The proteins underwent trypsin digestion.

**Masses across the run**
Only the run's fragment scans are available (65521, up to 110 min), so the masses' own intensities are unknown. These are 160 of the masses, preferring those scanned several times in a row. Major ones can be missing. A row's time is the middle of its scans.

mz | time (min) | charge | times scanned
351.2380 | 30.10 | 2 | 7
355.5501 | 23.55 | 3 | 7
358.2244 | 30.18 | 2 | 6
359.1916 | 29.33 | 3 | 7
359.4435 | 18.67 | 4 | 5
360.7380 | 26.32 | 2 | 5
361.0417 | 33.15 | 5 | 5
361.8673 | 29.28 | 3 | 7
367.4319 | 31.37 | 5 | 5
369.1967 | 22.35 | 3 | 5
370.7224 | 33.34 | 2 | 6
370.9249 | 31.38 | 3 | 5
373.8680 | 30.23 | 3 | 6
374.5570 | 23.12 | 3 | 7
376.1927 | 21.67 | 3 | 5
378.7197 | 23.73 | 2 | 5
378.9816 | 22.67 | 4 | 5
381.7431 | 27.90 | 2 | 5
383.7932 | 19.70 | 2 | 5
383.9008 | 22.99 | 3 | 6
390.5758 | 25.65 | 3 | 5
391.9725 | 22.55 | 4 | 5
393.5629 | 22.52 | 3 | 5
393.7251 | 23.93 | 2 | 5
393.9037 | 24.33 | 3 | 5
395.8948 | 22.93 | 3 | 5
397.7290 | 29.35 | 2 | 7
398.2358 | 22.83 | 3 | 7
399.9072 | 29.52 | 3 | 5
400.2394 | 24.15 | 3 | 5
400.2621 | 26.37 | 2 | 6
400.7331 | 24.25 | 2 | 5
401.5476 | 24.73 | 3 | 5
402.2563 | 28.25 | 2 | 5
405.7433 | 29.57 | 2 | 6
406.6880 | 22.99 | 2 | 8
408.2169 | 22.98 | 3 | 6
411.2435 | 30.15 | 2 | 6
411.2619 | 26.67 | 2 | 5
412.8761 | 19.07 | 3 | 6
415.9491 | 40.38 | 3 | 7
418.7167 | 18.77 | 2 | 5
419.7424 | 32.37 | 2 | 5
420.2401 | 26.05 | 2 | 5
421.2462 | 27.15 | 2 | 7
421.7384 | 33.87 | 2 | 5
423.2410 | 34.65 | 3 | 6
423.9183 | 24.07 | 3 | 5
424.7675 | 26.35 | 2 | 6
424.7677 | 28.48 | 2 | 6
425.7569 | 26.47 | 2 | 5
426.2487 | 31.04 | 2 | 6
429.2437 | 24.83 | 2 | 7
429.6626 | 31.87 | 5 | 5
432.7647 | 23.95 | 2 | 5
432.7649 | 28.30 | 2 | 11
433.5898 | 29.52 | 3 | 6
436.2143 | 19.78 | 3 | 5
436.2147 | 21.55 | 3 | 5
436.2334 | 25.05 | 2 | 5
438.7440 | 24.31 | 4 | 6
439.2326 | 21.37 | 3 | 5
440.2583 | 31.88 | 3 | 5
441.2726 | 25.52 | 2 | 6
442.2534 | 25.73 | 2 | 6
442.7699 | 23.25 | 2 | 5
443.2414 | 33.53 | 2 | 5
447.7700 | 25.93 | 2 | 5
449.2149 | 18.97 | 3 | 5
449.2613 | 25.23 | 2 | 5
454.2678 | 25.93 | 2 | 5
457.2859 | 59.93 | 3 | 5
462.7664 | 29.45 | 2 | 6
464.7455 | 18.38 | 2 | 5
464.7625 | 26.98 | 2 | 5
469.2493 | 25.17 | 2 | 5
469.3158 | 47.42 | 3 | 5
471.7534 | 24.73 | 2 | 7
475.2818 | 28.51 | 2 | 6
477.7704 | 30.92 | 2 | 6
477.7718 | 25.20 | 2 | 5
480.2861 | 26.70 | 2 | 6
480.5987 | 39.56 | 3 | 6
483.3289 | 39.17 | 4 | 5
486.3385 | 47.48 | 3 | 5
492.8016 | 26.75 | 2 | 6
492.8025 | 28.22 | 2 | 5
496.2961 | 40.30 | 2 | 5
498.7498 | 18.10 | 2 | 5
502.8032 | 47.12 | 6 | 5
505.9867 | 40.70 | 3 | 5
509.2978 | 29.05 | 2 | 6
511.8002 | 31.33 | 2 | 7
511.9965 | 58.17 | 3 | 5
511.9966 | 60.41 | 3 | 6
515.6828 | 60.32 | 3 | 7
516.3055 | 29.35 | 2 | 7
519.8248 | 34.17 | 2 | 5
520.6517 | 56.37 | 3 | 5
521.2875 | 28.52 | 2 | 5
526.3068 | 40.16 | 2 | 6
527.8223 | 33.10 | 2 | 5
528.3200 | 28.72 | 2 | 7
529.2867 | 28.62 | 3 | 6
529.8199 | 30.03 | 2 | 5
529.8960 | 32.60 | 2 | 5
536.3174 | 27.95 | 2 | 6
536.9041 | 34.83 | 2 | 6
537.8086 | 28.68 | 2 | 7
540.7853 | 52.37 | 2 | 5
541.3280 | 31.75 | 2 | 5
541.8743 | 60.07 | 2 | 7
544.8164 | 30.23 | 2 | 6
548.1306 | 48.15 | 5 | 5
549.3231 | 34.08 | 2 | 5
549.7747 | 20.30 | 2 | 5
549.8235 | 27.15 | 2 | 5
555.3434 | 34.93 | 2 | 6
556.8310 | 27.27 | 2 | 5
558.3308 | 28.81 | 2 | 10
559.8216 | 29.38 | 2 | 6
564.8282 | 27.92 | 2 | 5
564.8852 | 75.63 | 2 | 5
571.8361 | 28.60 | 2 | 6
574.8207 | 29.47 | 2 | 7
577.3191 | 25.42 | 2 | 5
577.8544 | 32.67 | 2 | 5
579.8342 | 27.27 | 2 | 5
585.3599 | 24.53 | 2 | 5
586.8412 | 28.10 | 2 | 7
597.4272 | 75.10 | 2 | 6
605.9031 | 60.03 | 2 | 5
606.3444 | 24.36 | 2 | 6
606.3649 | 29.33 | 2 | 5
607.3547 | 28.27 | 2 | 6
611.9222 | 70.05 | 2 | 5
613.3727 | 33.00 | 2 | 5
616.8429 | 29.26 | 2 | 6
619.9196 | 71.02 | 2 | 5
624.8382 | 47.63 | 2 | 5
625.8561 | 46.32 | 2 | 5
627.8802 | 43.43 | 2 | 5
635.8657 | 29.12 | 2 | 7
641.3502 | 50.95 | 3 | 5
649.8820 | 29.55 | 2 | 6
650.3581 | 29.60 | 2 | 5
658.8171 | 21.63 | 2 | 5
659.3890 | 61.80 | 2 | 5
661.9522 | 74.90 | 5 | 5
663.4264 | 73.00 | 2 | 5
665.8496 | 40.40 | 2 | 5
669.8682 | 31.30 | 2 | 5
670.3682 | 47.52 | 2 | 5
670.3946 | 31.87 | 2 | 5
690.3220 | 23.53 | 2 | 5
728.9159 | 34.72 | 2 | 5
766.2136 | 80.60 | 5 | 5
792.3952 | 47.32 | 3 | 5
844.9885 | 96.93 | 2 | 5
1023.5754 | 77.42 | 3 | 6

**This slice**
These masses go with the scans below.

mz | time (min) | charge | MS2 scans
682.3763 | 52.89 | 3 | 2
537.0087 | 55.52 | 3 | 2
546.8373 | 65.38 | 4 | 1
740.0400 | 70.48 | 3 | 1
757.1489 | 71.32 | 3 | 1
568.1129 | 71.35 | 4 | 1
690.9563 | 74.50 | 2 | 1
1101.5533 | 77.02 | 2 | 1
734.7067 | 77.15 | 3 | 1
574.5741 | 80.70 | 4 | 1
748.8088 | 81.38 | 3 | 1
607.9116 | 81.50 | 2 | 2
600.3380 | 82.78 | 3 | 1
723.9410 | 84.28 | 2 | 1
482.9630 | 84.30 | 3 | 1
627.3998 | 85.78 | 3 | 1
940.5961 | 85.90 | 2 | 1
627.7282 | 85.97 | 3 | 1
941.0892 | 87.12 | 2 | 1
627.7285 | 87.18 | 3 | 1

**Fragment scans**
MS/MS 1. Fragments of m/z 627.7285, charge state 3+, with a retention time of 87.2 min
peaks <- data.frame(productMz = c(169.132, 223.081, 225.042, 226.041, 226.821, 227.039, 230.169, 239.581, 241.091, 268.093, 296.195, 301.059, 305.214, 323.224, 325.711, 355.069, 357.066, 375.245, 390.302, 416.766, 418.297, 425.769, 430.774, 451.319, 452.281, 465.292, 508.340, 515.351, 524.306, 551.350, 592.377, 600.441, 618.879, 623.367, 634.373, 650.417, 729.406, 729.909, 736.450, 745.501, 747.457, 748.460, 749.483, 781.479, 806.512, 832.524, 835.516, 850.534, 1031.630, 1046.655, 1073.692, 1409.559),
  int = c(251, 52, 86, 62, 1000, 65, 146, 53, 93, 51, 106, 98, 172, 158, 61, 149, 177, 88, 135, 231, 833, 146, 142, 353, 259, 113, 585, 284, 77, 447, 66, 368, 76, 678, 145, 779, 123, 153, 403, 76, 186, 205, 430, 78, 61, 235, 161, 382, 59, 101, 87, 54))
Marked peaks: 451.319 -> y1; 508.340 -> y2; 623.367 -> y3; 736.450 -> y4; 835.516 -> y5; 1031.630 -> y7; 452.281 -> b1; 551.350 -> b2; 650.417 -> b3; 749.483 -> b4; 850.534 -> b5; 1046.655 -> b7; 832.524 -> b5-H2O; 296.195 -> int. PVV; 524.306 -> int. PVVLN[Deamidated]; 305.214 -> cleaved tag
ID: [TMTpro]-FVVVTPVVLN[Deamidated]GK[TMTpro]
Assignment confidence: 99%

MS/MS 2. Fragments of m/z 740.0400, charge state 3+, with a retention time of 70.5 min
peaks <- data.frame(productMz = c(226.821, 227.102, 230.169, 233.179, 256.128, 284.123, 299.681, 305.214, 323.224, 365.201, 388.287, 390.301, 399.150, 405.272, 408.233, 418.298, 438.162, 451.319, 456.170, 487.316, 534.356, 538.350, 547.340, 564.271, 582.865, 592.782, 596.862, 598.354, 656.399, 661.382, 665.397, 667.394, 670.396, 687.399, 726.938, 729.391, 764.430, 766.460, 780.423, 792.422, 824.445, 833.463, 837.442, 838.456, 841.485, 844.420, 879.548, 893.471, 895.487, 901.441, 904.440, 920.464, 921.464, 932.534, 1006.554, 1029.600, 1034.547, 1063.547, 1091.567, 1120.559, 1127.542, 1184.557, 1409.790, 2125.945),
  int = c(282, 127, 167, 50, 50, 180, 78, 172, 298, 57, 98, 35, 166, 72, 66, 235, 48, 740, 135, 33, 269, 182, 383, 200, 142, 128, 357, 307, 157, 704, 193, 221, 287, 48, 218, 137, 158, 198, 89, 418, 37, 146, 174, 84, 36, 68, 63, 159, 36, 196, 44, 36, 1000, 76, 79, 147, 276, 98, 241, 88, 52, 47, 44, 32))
Marked peaks: 451.319 -> y1; 598.354 -> y2; 299.681 -> y2^2; 729.391 -> y3; 365.201 -> y3^2; 844.420 -> y4; 901.441 -> y5; 1127.542 -> y7; 564.271 -> y7^2; 1184.557 -> y8; 592.782 -> y8^2; 418.298 -> b1; 547.340 -> b2; 661.382 -> b3; 792.422 -> b4; 921.464 -> b5; 1034.547 -> b6; 1091.567 -> b7; 534.356 -> y2-CH4SO; 665.397 -> y3-CH4SO; 780.423 -> y4-CH4SO; 837.442 -> y5-CH4SO; 1120.559 -> y8-CH4SO; 904.440 -> b5-NH3; 390.301 -> a1; 764.430 -> a4; 893.471 -> a5; 1006.554 -> a6; 227.102 -> int. PE; 284.123 -> int. GPE; 399.150 -> int. PEGD; 305.214 -> cleaved tag
ID: [TMTpro]-LENMEIGPEGDMM[Oxidation]K[TMTpro]
Assignment confidence: 99%

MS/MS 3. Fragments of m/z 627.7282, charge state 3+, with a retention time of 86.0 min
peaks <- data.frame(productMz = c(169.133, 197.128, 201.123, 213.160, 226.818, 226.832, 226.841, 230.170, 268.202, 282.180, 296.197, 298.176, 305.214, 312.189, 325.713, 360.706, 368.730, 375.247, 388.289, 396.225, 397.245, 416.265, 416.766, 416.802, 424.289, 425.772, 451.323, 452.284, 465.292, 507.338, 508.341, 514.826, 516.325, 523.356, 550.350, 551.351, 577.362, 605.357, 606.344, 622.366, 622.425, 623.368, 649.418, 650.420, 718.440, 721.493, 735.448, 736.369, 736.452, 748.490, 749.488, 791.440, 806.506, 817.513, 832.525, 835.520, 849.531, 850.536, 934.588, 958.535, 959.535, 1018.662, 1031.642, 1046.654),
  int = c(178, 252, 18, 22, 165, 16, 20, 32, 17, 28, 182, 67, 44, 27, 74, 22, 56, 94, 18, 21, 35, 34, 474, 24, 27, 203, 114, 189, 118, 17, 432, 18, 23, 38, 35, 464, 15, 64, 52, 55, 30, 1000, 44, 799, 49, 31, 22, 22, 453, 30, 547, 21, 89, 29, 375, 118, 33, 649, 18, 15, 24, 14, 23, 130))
Same precursor as scan 1. Shared peaks include scan 1's b5, b7, y1, y2, y3, y4, y5 and y7.
Marked peaks: 451.323 -> y1; 508.341 -> y2; 623.368 -> y3; 312.189 -> y3^2; 736.452 -> y4; 368.730 -> y4^2; 835.520 -> y5; 934.588 -> y6; 1031.642 -> y7; 516.325 -> y7^2; 452.284 -> b1; 551.351 -> b2; 650.420 -> b3; 749.488 -> b4; 850.536 -> b5; 1046.654 -> b7; 605.357 -> y3-H2O; 606.344 -> y3-NH3; 718.440 -> y4-H2O; 832.525 -> b5-H2O; 424.289 -> a1; 523.356 -> a2; 622.425 -> a3; 721.493 -> a4; 1018.662 -> a7; 169.133 -> int. PV-CO; 197.128 -> int. PV; 201.123 -> int. VT; 213.160 -> int. VL; 296.197 -> int. PVV; 298.176 -> int. VTP; 397.245 -> int. VVTP; 305.214 -> cleaved tag
ID: [TMTpro]-FVVVTPVVLN[Deamidated]GK[TMTpro]
Assignment confidence: 99%

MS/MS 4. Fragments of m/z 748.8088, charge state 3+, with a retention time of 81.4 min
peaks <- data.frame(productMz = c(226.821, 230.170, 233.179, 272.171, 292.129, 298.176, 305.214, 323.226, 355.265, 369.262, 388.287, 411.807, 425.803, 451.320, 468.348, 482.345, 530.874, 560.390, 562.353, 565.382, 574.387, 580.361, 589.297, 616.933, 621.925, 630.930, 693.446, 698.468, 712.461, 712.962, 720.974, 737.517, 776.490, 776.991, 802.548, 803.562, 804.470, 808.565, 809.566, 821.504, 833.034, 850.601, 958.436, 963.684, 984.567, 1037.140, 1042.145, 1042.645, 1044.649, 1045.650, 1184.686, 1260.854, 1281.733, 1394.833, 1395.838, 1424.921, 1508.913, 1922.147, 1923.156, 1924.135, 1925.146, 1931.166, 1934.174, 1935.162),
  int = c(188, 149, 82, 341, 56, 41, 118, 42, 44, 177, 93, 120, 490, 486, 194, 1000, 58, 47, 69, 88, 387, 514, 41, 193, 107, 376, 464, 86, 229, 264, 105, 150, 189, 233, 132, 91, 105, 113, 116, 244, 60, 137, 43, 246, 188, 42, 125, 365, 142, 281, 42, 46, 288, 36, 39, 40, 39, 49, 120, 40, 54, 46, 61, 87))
Marked peaks: 451.320 -> y1; 580.361 -> y2; 693.446 -> y3; 821.504 -> y4; 984.567 -> y5; 1184.686 -> y7; 1281.733 -> y8; 1394.833 -> y9; 737.517 -> b1; 369.262 -> b1^2; 850.601 -> b2; 425.803 -> b2^2; 963.684 -> b3; 482.345 -> b3^2; 530.874 -> b4^2; 574.387 -> b5^2; 1260.854 -> b6; 630.930 -> b6^2; 712.461 -> b7^2; 776.490 -> b8^2; 833.034 -> b9^2; 562.353 -> y2-H2O; 804.470 -> y4-NH3; 565.382 -> b5-H2O^2; 621.925 -> b6-H2O^2; 292.129 -> int. YQ; 298.176 -> int. LPS; 589.297 -> int. PSLYQ; 305.214 -> cleaved tag; 712.962 -> b7^2 M+1; 776.991 -> b8^2 M+1; 1395.838 -> y9 M+1
ID: [TMTpro]-K[TMTpro]LLPSLYQLEK[TMTpro]
Assignment confidence: 99%

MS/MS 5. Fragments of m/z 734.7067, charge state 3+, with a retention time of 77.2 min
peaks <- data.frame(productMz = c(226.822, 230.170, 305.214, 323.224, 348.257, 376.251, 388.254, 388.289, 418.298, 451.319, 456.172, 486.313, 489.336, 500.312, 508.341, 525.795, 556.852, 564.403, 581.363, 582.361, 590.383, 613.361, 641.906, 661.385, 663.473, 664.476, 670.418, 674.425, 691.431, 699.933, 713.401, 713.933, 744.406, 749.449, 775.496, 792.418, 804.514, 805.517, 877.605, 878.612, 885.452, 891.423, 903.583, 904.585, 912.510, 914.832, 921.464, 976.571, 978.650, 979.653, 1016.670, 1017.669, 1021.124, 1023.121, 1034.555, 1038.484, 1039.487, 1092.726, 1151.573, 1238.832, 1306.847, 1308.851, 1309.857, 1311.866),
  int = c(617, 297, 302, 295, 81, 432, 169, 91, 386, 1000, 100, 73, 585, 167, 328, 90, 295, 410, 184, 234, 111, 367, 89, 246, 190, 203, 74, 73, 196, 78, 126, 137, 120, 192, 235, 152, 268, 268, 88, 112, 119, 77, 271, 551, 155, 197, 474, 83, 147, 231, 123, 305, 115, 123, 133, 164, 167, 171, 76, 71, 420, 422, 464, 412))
Against scan 2, this peptide measures about 16.00 Da lighter. Shared peaks include that scan's b1, b3, b4, b5, b6 and y1. Shifted by that mass: scan 2's y2 to 582.361, y3 to 713.401, y5 to 885.452.
Marked peaks: 451.319 -> y1; 582.361 -> y2; 713.401 -> y3; 885.452 -> y5; 418.298 -> b1; 661.385 -> b3; 792.418 -> b4; 921.464 -> b5; 1034.555 -> b6; 305.214 -> cleaved tag
ID: [TMTpro]-LENMEIGPEGDMMK[TMTpro]
Assignment confidence: 99%
Probably mixed in: [TMTpro]-AITTLVIK[TMTpro], 2+, precursor 733.99. Ions: 489.336 -> b2; 564.403 -> y2; 590.383 -> b3; 663.473 -> y3; 691.431 -> b4; 804.514 -> b5; 877.605 -> y5; 903.583 -> b6; 978.650 -> y6; 1016.670 -> b7

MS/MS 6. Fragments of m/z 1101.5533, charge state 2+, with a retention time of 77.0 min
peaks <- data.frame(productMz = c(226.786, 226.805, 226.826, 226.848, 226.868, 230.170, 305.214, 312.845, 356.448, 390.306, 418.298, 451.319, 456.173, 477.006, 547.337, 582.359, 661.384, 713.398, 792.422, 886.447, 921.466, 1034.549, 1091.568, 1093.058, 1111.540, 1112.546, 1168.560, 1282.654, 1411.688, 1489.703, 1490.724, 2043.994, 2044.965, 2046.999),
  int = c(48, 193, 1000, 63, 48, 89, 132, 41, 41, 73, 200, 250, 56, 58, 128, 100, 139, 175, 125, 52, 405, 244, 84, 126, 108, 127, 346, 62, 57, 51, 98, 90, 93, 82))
The same neutral mass as scan 5, in a different charge state and at about the same time. Recurring here: that scan's b1, b3, b4, b5, b6, y1, y2 and y3.
Marked peaks: 451.319 -> y1; 582.359 -> y2; 713.398 -> y3; 1111.540 -> y7; 1168.560 -> y8; 418.298 -> b1; 547.337 -> b2; 661.384 -> b3; 792.422 -> b4; 921.466 -> b5; 1034.549 -> b6; 1091.568 -> b7; 1489.703 -> b11; 390.306 -> a1; 305.214 -> cleaved tag; 1112.546 -> y7 M+1
ID: [TMTpro]-LENMEIGPEGDMMK[TMTpro]
Assignment confidence: 99%

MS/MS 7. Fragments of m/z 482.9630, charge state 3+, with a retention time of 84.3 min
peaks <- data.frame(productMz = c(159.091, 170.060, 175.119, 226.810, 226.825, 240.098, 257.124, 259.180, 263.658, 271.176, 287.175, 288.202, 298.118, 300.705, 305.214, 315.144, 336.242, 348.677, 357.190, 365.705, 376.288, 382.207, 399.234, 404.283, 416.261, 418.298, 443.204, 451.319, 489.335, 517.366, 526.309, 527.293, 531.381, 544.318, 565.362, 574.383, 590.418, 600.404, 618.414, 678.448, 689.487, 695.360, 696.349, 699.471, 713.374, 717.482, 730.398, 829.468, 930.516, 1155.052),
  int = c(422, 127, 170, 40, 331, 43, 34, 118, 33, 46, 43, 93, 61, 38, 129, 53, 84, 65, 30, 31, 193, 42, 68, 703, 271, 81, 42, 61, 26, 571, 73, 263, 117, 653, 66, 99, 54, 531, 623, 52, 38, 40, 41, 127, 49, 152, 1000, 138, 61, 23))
Marked peaks: 175.119 -> y1; 288.202 -> y2; 416.261 -> y3; 544.318 -> y4; 730.398 -> y5; 365.705 -> y5^2; 829.468 -> y6; 930.516 -> y7; 404.283 -> b1; 517.366 -> b2; 618.414 -> b3; 717.482 -> b4; 271.176 -> y2-NH3; 399.234 -> y3-NH3; 526.309 -> y4-H2O; 527.293 -> y4-NH3; 713.374 -> y5-NH3; 357.190 -> y5-NH3^2; 600.404 -> b3-H2O; 699.471 -> b4-H2O; 376.288 -> a1; 590.418 -> a3; 689.487 -> a4; 257.124 -> int. QQ; 315.144 -> int. WQ; 443.204 -> int. WQQ; 159.091 -> Imm-W; 305.214 -> cleaved tag
ID: [TMTpro]-VLTVWQQLR
Assignment confidence: 99%

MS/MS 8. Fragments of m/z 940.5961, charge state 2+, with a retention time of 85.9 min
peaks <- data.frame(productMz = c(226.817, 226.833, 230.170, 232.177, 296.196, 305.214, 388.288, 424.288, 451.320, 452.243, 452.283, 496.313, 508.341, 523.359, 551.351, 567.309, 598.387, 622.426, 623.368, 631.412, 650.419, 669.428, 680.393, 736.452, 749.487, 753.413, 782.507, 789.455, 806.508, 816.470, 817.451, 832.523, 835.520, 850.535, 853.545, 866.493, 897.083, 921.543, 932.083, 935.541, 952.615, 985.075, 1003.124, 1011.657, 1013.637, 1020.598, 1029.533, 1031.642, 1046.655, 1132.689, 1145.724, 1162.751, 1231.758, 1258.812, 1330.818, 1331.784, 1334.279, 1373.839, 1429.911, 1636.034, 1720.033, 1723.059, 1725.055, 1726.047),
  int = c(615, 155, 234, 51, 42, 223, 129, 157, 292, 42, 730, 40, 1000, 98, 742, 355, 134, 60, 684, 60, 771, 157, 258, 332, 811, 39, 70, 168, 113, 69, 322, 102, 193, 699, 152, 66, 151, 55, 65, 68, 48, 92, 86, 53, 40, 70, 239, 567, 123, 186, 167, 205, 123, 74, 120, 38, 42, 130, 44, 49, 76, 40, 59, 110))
Relative to scan 3, this peptide measures about 0.99 Da lighter. Shared peaks include that scan's b1, b2, b3, b4, b5, b7, y1 and y2.
Marked peaks: 451.320 -> y1; 508.341 -> y2; 452.283 -> b1; 551.351 -> b2; 650.419 -> b3; 749.487 -> b4; 850.535 -> b5; 1046.655 -> b7; 1145.724 -> b8; 1258.812 -> b9; 1013.637 -> y7-NH3; 832.523 -> b5-H2O; 424.288 -> a1; 523.359 -> a2; 622.426 -> a3; 932.083 -> parent-NH3^2; 296.196 -> int. PVV; 305.214 -> cleaved tag
ID: [TMTpro]-FVVVTPVVLNGK[TMTpro]
Assignment confidence: 99%

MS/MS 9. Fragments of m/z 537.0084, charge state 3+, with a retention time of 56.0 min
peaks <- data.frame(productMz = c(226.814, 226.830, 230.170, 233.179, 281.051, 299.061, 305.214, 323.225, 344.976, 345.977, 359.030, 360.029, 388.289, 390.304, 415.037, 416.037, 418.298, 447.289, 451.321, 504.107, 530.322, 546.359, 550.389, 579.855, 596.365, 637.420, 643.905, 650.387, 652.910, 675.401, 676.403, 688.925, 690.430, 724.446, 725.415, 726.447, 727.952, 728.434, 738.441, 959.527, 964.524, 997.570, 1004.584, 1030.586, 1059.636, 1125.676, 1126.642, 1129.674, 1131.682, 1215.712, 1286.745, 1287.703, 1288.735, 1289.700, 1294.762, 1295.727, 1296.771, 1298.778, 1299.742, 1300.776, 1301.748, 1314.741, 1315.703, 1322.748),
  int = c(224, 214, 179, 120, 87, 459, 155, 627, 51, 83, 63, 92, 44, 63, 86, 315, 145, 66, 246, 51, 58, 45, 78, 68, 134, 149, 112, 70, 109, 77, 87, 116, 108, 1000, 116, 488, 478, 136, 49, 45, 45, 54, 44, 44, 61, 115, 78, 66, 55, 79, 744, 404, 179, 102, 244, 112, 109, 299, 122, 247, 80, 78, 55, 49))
Marked peaks: no ion series assigned
ID: none found

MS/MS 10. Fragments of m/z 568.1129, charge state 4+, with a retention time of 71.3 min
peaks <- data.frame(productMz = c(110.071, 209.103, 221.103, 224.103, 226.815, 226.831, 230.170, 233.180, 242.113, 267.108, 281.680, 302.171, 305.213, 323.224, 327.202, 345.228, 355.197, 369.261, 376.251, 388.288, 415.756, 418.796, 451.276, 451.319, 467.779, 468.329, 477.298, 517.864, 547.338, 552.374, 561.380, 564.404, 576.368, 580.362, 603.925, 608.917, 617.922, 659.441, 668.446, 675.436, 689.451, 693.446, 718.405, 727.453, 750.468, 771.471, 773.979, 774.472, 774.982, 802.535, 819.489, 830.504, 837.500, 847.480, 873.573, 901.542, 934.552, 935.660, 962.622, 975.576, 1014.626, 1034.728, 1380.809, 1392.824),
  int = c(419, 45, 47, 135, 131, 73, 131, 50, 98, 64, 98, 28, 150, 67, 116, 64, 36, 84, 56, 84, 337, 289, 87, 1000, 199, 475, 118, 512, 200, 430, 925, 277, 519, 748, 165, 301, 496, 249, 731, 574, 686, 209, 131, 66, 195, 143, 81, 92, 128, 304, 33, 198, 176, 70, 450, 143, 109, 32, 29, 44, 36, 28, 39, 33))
Marked peaks: 451.319 -> y1; 580.362 -> y2; 693.446 -> y3; 750.468 -> y4; 837.500 -> y5; 934.552 -> y6; 467.779 -> y6^2; 369.261 -> b1^2; 418.796 -> b2^2; 935.660 -> b3; 468.329 -> b3^2; 1034.728 -> b4; 517.864 -> b4^2; 561.380 -> b5^2; 617.922 -> b6^2; 668.446 -> b7^2; 281.680 -> y2-H2O^2; 675.436 -> y3-H2O; 819.489 -> y5-H2O; 552.374 -> b5-H2O^2; 608.917 -> b6-H2O^2; 659.441 -> b7-H2O^2; 901.542 -> b12-NH3^2; 224.103 -> int. PSG-H2O; 242.113 -> int. PSG; 302.171 -> int. SLT; 355.197 -> int. PSGL; 305.213 -> cleaved tag
ID: [TMTpro]-K[TMTpro]VVVSLTPSGLEK[TMTpro]
Assignment confidence: 99%

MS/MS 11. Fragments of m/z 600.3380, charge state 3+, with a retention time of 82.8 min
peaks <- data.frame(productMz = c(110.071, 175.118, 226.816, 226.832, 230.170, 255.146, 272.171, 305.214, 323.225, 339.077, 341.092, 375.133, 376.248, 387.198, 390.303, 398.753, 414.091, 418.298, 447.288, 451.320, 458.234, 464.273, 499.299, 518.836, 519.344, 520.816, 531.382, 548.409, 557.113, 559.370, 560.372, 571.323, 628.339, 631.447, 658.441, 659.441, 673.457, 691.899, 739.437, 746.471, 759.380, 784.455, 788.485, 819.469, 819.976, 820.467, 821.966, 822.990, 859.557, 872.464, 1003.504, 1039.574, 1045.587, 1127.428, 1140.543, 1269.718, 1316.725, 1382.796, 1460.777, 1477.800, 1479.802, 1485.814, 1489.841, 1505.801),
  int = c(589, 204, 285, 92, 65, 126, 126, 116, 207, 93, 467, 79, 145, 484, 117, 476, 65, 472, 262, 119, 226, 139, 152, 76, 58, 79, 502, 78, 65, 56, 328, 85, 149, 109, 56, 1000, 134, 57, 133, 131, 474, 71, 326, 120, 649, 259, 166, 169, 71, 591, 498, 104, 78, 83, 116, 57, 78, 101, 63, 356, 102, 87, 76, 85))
Marked peaks: 175.118 -> y1; 272.171 -> y2; 499.299 -> y4; 628.339 -> y5; 759.380 -> y6; 872.464 -> y7; 1003.504 -> y8; 418.298 -> b1; 531.382 -> b2; 659.441 -> b3; 398.753 -> b4^2; 464.273 -> b5^2; 520.816 -> b6^2; 255.146 -> y2-NH3; 390.303 -> a1; 631.447 -> a3; 375.133 -> int. MEN; 110.071 -> Imm-H; 305.214 -> cleaved tag
ID: [TMTpro]-ILQHMIMENIPR
Assignment confidence: 99%

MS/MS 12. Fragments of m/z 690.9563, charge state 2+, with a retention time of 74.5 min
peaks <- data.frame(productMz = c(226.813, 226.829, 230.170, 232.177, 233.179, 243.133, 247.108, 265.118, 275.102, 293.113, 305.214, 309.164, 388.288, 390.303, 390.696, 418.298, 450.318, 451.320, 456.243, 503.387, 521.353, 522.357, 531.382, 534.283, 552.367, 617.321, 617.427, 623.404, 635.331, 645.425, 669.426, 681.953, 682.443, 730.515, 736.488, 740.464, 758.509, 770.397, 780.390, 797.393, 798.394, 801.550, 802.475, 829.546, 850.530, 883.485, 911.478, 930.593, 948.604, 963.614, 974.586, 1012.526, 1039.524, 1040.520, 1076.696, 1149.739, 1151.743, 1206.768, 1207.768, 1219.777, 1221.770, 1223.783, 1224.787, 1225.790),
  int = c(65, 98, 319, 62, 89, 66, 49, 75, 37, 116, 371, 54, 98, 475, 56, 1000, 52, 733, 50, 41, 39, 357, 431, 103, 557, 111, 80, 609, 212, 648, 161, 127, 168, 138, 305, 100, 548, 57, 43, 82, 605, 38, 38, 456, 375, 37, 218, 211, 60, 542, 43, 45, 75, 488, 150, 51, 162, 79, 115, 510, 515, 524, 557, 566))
Marked peaks: 451.320 -> y1; 552.367 -> y2; 623.404 -> y3; 736.488 -> y4; 850.530 -> y5; 963.614 -> y6; 418.298 -> b1; 531.382 -> b2; 645.425 -> b3; 758.509 -> b4; 829.546 -> b5; 930.593 -> b6; 390.303 -> a1; 503.387 -> a2; 617.427 -> a3; 730.515 -> a4; 801.550 -> a5; 681.953 -> parent-H2O^2; 682.443 -> parent-NH3^2; 305.214 -> cleaved tag
ID: [TMTpro]-ILNLATK[TMTpro]
Assignment confidence: 90%
Probably mixed in: [TMTpro]-NDTYLEYEAFAK[TMTpro], 3+, precursor 691.37. Ions: 522.357 -> y2; 534.283 -> b2; 635.331 -> b3; 669.426 -> y3; 740.464 -> y4; 798.394 -> b4; 911.478 -> b5; 1040.520 -> b6

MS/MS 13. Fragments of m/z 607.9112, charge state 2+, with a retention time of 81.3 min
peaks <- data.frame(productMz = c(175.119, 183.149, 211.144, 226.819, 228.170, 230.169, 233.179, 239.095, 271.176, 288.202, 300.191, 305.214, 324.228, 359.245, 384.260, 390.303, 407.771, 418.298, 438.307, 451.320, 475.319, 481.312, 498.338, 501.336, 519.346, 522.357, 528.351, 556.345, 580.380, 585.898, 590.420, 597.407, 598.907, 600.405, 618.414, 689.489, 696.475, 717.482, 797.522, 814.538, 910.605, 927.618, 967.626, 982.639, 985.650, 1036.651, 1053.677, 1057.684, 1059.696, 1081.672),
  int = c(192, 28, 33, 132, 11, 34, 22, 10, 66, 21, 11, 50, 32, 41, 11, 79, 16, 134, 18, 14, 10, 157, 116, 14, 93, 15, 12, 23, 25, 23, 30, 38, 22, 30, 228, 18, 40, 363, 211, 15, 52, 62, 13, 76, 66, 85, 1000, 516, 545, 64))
Marked peaks: 175.119 -> y1; 288.202 -> y2; 498.338 -> y4; 597.407 -> y5; 696.475 -> y6; 797.522 -> y7; 418.298 -> b1; 519.346 -> b2; 618.414 -> b3; 717.482 -> b4; 814.538 -> b5; 927.618 -> b6; 271.176 -> y2-NH3; 384.260 -> y3-NH3; 481.312 -> y4-NH3; 580.380 -> y5-NH3; 501.336 -> b2-H2O; 600.405 -> b3-H2O; 390.303 -> a1; 590.420 -> a3; 689.489 -> a4; 598.907 -> parent-H2O^2; 300.191 -> int. TVV; 324.228 -> int. PIL; 305.214 -> cleaved tag
ID: [TMTpro]-ITVVPILR
Assignment confidence: 99%

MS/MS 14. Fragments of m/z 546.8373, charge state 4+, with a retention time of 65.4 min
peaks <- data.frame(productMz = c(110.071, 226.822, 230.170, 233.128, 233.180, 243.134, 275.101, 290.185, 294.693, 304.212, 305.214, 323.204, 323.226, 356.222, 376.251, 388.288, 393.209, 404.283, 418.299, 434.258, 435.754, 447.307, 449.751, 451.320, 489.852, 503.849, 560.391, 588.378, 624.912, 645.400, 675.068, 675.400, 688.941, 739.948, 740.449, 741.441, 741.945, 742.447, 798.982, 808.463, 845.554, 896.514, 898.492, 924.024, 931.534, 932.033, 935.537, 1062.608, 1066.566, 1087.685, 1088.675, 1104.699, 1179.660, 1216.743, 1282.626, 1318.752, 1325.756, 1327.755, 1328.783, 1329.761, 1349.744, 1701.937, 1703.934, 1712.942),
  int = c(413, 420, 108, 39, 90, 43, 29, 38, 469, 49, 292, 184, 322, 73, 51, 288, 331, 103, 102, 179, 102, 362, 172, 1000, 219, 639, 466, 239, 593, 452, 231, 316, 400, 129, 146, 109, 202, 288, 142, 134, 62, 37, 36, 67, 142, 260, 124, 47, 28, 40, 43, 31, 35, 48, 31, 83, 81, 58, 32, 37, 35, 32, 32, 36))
Marked peaks: 451.320 -> y1; 588.378 -> y2; 294.693 -> y2^2; 645.400 -> y3; 323.204 -> y3^2; 808.463 -> y4; 404.283 -> b1; 447.307 -> b3^2; 503.849 -> b4^2; 560.391 -> b5^2; 624.912 -> b6^2; 688.941 -> b7^2; 798.982 -> b9^2; 243.134 -> int. LE; 110.071 -> Imm-H; 305.214 -> cleaved tag
ID: [TMTpro]-VK[TMTpro]GILEQYGHK[TMTpro]
Assignment confidence: 99%

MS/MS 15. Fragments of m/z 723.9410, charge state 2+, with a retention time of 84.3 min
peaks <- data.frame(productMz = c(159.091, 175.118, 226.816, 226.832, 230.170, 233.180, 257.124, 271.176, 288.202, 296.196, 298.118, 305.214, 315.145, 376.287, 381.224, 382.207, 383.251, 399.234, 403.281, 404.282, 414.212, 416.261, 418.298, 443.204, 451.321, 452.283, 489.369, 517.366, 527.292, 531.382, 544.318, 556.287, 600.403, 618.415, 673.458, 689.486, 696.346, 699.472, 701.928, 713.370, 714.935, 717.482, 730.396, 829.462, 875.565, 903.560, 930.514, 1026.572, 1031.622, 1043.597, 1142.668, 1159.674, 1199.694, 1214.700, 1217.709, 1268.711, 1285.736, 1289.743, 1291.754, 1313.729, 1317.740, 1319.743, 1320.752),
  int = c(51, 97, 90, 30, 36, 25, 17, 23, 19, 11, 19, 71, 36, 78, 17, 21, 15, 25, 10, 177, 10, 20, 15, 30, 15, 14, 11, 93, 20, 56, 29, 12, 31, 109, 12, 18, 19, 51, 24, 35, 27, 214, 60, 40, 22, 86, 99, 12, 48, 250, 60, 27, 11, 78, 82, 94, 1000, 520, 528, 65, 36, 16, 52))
The same neutral mass as scan 7, at another charge and at about the same time. Recurring here: that scan's b4, y1, y2, y3, y4, y5, y6 and y7.
Marked peaks: 175.118 -> y1; 288.202 -> y2; 416.261 -> y3; 544.318 -> y4; 730.396 -> y5; 829.462 -> y6; 930.514 -> y7; 1043.597 -> y8; 404.282 -> b1; 517.366 -> b2; 618.415 -> b3; 717.482 -> b4; 903.560 -> b5; 1031.622 -> b6; 1159.674 -> b7; 271.176 -> y2-NH3; 399.234 -> y3-NH3; 527.292 -> y4-NH3; 713.370 -> y5-NH3; 1026.572 -> y8-NH3; 600.403 -> b3-H2O; 699.472 -> b4-H2O; 376.287 -> a1; 489.369 -> a2; 689.486 -> a4; 875.565 -> a5; 714.935 -> parent-H2O^2; 414.212 -> int. VWQ; 443.204 -> int. WQQ; 556.287 -> int. WQQL; 159.091 -> Imm-W; 305.214 -> cleaved tag
ID: [TMTpro]-VLTVWQQLR
Assignment confidence: 99%

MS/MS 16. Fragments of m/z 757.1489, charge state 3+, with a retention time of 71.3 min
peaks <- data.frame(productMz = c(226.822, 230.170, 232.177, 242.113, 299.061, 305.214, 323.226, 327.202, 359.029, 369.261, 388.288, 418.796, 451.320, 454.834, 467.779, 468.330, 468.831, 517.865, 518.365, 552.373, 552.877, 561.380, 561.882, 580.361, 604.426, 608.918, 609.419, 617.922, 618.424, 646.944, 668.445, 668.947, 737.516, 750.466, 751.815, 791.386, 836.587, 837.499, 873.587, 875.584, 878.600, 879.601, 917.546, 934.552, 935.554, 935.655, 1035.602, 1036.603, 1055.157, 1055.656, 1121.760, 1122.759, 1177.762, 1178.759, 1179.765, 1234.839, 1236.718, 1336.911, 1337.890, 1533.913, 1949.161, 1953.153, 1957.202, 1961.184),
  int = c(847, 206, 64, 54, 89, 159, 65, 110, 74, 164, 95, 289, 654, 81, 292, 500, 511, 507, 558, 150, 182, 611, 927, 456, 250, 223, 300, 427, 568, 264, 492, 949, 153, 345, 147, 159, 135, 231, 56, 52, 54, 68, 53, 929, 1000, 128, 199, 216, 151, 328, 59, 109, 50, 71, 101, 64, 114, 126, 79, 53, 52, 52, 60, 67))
Same neutral mass as scan 10, at another charge and at about the same time. Recurring here: scan 10's b6^2, b7^2, y1, y2, y4, y5, y6 and y6^2.
Marked peaks: 451.320 -> y1; 580.361 -> y2; 750.466 -> y4; 837.499 -> y5; 934.552 -> y6; 467.779 -> y6^2; 1035.602 -> y7; 737.516 -> b1; 369.261 -> b1^2; 836.587 -> b2; 418.796 -> b2^2; 935.655 -> b3; 468.330 -> b3^2; 517.865 -> b4^2; 1121.760 -> b5; 561.380 -> b5^2; 1234.839 -> b6; 617.922 -> b6^2; 668.445 -> b7^2; 552.373 -> b5-H2O^2; 608.918 -> b6-H2O^2; 242.113 -> int. PSG; 305.214 -> cleaved tag; 468.831 -> b3^2 M+1; 518.365 -> b4^2 M+1; 552.877 -> b5-H2O^2 M+1; 609.419 -> b6-H2O^2 M+1; 618.424 -> b6^2 M+1; 935.554 -> y6 M+1; 1036.603 -> y7 M+1
ID: [TMTpro]-K[TMTpro]VVVSLTPSGLEK[TMTpro]
Assignment confidence: 99%

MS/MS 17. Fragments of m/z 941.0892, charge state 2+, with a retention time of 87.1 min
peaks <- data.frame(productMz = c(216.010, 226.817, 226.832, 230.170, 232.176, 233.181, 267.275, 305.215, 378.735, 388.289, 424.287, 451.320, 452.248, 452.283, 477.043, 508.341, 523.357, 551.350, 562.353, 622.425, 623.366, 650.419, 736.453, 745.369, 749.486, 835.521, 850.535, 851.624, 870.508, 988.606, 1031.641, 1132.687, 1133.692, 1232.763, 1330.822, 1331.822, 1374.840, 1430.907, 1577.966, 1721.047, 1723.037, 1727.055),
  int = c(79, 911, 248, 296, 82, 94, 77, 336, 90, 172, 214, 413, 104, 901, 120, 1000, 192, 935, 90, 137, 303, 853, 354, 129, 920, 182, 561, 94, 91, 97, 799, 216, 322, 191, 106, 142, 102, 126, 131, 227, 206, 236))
The same neutral mass as scan 1, in a different charge state and at about the same time. The peaks in common include scan 1's b4, b5, y1, y2, y3, y4, y5 and y7.
Marked peaks: 451.320 -> y1; 508.341 -> y2; 623.366 -> y3; 736.453 -> y4; 835.521 -> y5; 1031.641 -> y7; 1132.687 -> y8; 1330.822 -> y10; 452.283 -> b1; 551.350 -> b2; 650.419 -> b3; 749.486 -> b4; 850.535 -> b5; 424.287 -> a1; 523.357 -> a2; 622.425 -> a3; 305.215 -> cleaved tag; 1331.822 -> y10 M+1
ID: [TMTpro]-FVVVTPVVLN[Deamidated]GK[TMTpro]
Assignment confidence: 99%

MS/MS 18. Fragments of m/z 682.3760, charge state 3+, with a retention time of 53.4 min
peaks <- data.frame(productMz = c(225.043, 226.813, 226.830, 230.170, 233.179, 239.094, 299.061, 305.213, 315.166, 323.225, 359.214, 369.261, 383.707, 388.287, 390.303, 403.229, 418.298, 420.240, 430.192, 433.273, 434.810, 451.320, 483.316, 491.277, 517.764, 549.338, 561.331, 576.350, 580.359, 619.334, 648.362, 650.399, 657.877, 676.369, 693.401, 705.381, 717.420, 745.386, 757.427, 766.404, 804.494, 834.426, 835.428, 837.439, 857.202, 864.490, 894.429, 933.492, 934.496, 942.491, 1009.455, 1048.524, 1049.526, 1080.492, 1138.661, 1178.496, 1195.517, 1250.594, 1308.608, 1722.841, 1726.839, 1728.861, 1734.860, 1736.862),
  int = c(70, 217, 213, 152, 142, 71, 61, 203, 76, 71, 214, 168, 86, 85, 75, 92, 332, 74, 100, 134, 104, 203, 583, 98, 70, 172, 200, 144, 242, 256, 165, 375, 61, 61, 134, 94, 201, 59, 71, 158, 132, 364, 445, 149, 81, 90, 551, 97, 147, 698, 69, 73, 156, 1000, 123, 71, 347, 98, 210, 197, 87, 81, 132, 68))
Marked peaks: 403.229 -> y3; 894.429 -> y7; 1009.455 -> y8; 1080.492 -> y9; 1195.517 -> y10; 1308.608 -> y11; 369.261 -> b1^2; 483.316 -> b3^2; 576.350 -> b5^2; 657.877 -> b6^2; 693.401 -> b7^2; 757.427 -> b8^2; 1178.496 -> y10-NH3; 676.369 -> parent-H2O^3; 305.213 -> cleaved tag
ID: [TMTpro]-K[TMTpro]LN[Deamidated]ADYAQEVER
Assignment confidence: 99%

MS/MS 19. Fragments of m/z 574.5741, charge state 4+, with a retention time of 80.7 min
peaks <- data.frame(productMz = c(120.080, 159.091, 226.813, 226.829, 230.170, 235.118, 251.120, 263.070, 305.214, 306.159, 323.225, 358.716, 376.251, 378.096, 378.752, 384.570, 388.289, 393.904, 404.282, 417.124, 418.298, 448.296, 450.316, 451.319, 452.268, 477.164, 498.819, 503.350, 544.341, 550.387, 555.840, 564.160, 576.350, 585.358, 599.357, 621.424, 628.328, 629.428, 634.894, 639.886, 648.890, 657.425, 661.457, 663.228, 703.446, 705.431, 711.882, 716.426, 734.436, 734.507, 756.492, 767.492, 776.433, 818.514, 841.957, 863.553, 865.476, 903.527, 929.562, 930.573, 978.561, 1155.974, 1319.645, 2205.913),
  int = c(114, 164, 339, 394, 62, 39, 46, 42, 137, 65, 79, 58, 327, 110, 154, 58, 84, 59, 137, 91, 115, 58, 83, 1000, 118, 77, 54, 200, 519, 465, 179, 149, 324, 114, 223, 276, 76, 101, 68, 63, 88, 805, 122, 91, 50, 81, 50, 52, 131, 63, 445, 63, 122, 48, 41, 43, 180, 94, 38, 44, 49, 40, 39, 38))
Marked peaks: 451.319 -> y1; 550.387 -> y2; 621.424 -> y3; 734.507 -> y4; 863.553 -> y5; 376.251 -> b1; 544.341 -> b3; 657.425 -> b4; 756.492 -> b5; 903.527 -> b6; 1319.645 -> b10; 629.428 -> a4; 263.070 -> int. M[Oxidation]D; 378.096 -> int. M[Oxidation]DD; 417.124 -> int. DDAD; 477.164 -> int. VM[Oxidation]DD; 305.214 -> cleaved tag
ID: [TMTpro]-APAIVM[Oxidation]DDADLELAVK[TMTpro]
Assignment confidence: 99%

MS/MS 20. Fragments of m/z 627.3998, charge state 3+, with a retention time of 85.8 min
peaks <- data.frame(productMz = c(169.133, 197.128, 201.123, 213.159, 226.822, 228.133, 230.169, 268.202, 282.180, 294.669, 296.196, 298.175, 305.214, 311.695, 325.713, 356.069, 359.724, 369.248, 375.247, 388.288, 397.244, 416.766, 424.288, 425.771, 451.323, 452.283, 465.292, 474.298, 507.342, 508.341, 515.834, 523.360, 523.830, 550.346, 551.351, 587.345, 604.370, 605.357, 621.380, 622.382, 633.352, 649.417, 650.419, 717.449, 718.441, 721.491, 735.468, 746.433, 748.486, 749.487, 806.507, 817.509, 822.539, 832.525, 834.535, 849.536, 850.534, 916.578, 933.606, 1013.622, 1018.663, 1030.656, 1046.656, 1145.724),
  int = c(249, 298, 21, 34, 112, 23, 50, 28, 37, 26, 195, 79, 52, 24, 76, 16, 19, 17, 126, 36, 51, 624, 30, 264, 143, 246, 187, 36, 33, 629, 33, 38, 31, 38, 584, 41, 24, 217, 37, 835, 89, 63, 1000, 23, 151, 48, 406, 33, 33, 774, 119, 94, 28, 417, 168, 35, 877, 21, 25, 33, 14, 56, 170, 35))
The same neutral mass as scan 8, at another charge and at about the same time. Recurring here: scan 8's b2, b3, b4, b5, b7, b8, y1 and y2.
Marked peaks: 451.323 -> y1; 508.341 -> y2; 622.382 -> y3; 311.695 -> y3^2; 735.468 -> y4; 834.535 -> y5; 933.606 -> y6; 1030.656 -> y7; 515.834 -> y7^2; 452.283 -> b1; 551.351 -> b2; 650.419 -> b3; 749.487 -> b4; 850.534 -> b5; 1046.656 -> b7; 1145.724 -> b8; 604.370 -> y3-H2O; 605.357 -> y3-NH3; 718.441 -> y4-NH3; 359.724 -> y4-NH3^2; 817.509 -> y5-NH3; 916.578 -> y6-NH3; 1013.622 -> y7-NH3; 832.525 -> b5-H2O; 424.288 -> a1; 523.360 -> a2; 721.491 -> a4; 822.539 -> a5; 1018.663 -> a7; 169.133 -> int. PV-CO; 197.128 -> int. PV; 201.123 -> int. VT; 213.159 -> int. VL; 228.133 -> int. LN; 296.196 -> int. PVV; 298.175 -> int. VTP; 397.244 -> int. VVTP; 305.214 -> cleaved tag
ID: [TMTpro]-FVVVTPVVLNGK[TMTpro]
Assignment confidence: 99%

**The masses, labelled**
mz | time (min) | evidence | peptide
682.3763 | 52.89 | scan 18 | [TMTpro]-K[TMTpro]LN[Deamidated]ADYAQEVER
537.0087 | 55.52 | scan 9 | unknown
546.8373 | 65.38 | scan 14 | [TMTpro]-VK[TMTpro]GILEQYGHK[TMTpro]
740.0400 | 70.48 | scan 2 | [TMTpro]-LENMEIGPEGDMM[Oxidation]K[TMTpro]
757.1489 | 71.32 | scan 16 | [TMTpro]-K[TMTpro]VVVSLTPSGLEK[TMTpro]
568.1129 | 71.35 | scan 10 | [TMTpro]-K[TMTpro]VVVSLTPSGLEK[TMTpro]
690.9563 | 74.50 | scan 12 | [TMTpro]-ILNLATK[TMTpro]
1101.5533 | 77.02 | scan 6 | [TMTpro]-LENMEIGPEGDMMK[TMTpro]
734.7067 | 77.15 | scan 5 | [TMTpro]-LENMEIGPEGDMMK[TMTpro]
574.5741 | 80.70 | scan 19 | [TMTpro]-APAIVM[Oxidation]DDADLELAVK[TMTpro]
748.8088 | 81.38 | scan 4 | [TMTpro]-K[TMTpro]LLPSLYQLEK[TMTpro]
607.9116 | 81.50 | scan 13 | [TMTpro]-ITVVPILR
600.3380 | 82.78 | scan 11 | [TMTpro]-ILQHMIMENIPR
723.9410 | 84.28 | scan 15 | [TMTpro]-VLTVWQQLR
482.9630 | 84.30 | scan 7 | [TMTpro]-VLTVWQQLR
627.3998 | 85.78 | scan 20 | [TMTpro]-FVVVTPVVLNGK[TMTpro]
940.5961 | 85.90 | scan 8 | [TMTpro]-FVVVTPVVLNGK[TMTpro]
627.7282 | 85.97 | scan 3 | [TMTpro]-FVVVTPVVLN[Deamidated]GK[TMTpro]
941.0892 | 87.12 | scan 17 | [TMTpro]-FVVVTPVVLN[Deamidated]GK[TMTpro]
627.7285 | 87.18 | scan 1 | [TMTpro]-FVVVTPVVLN[Deamidated]GK[TMTpro]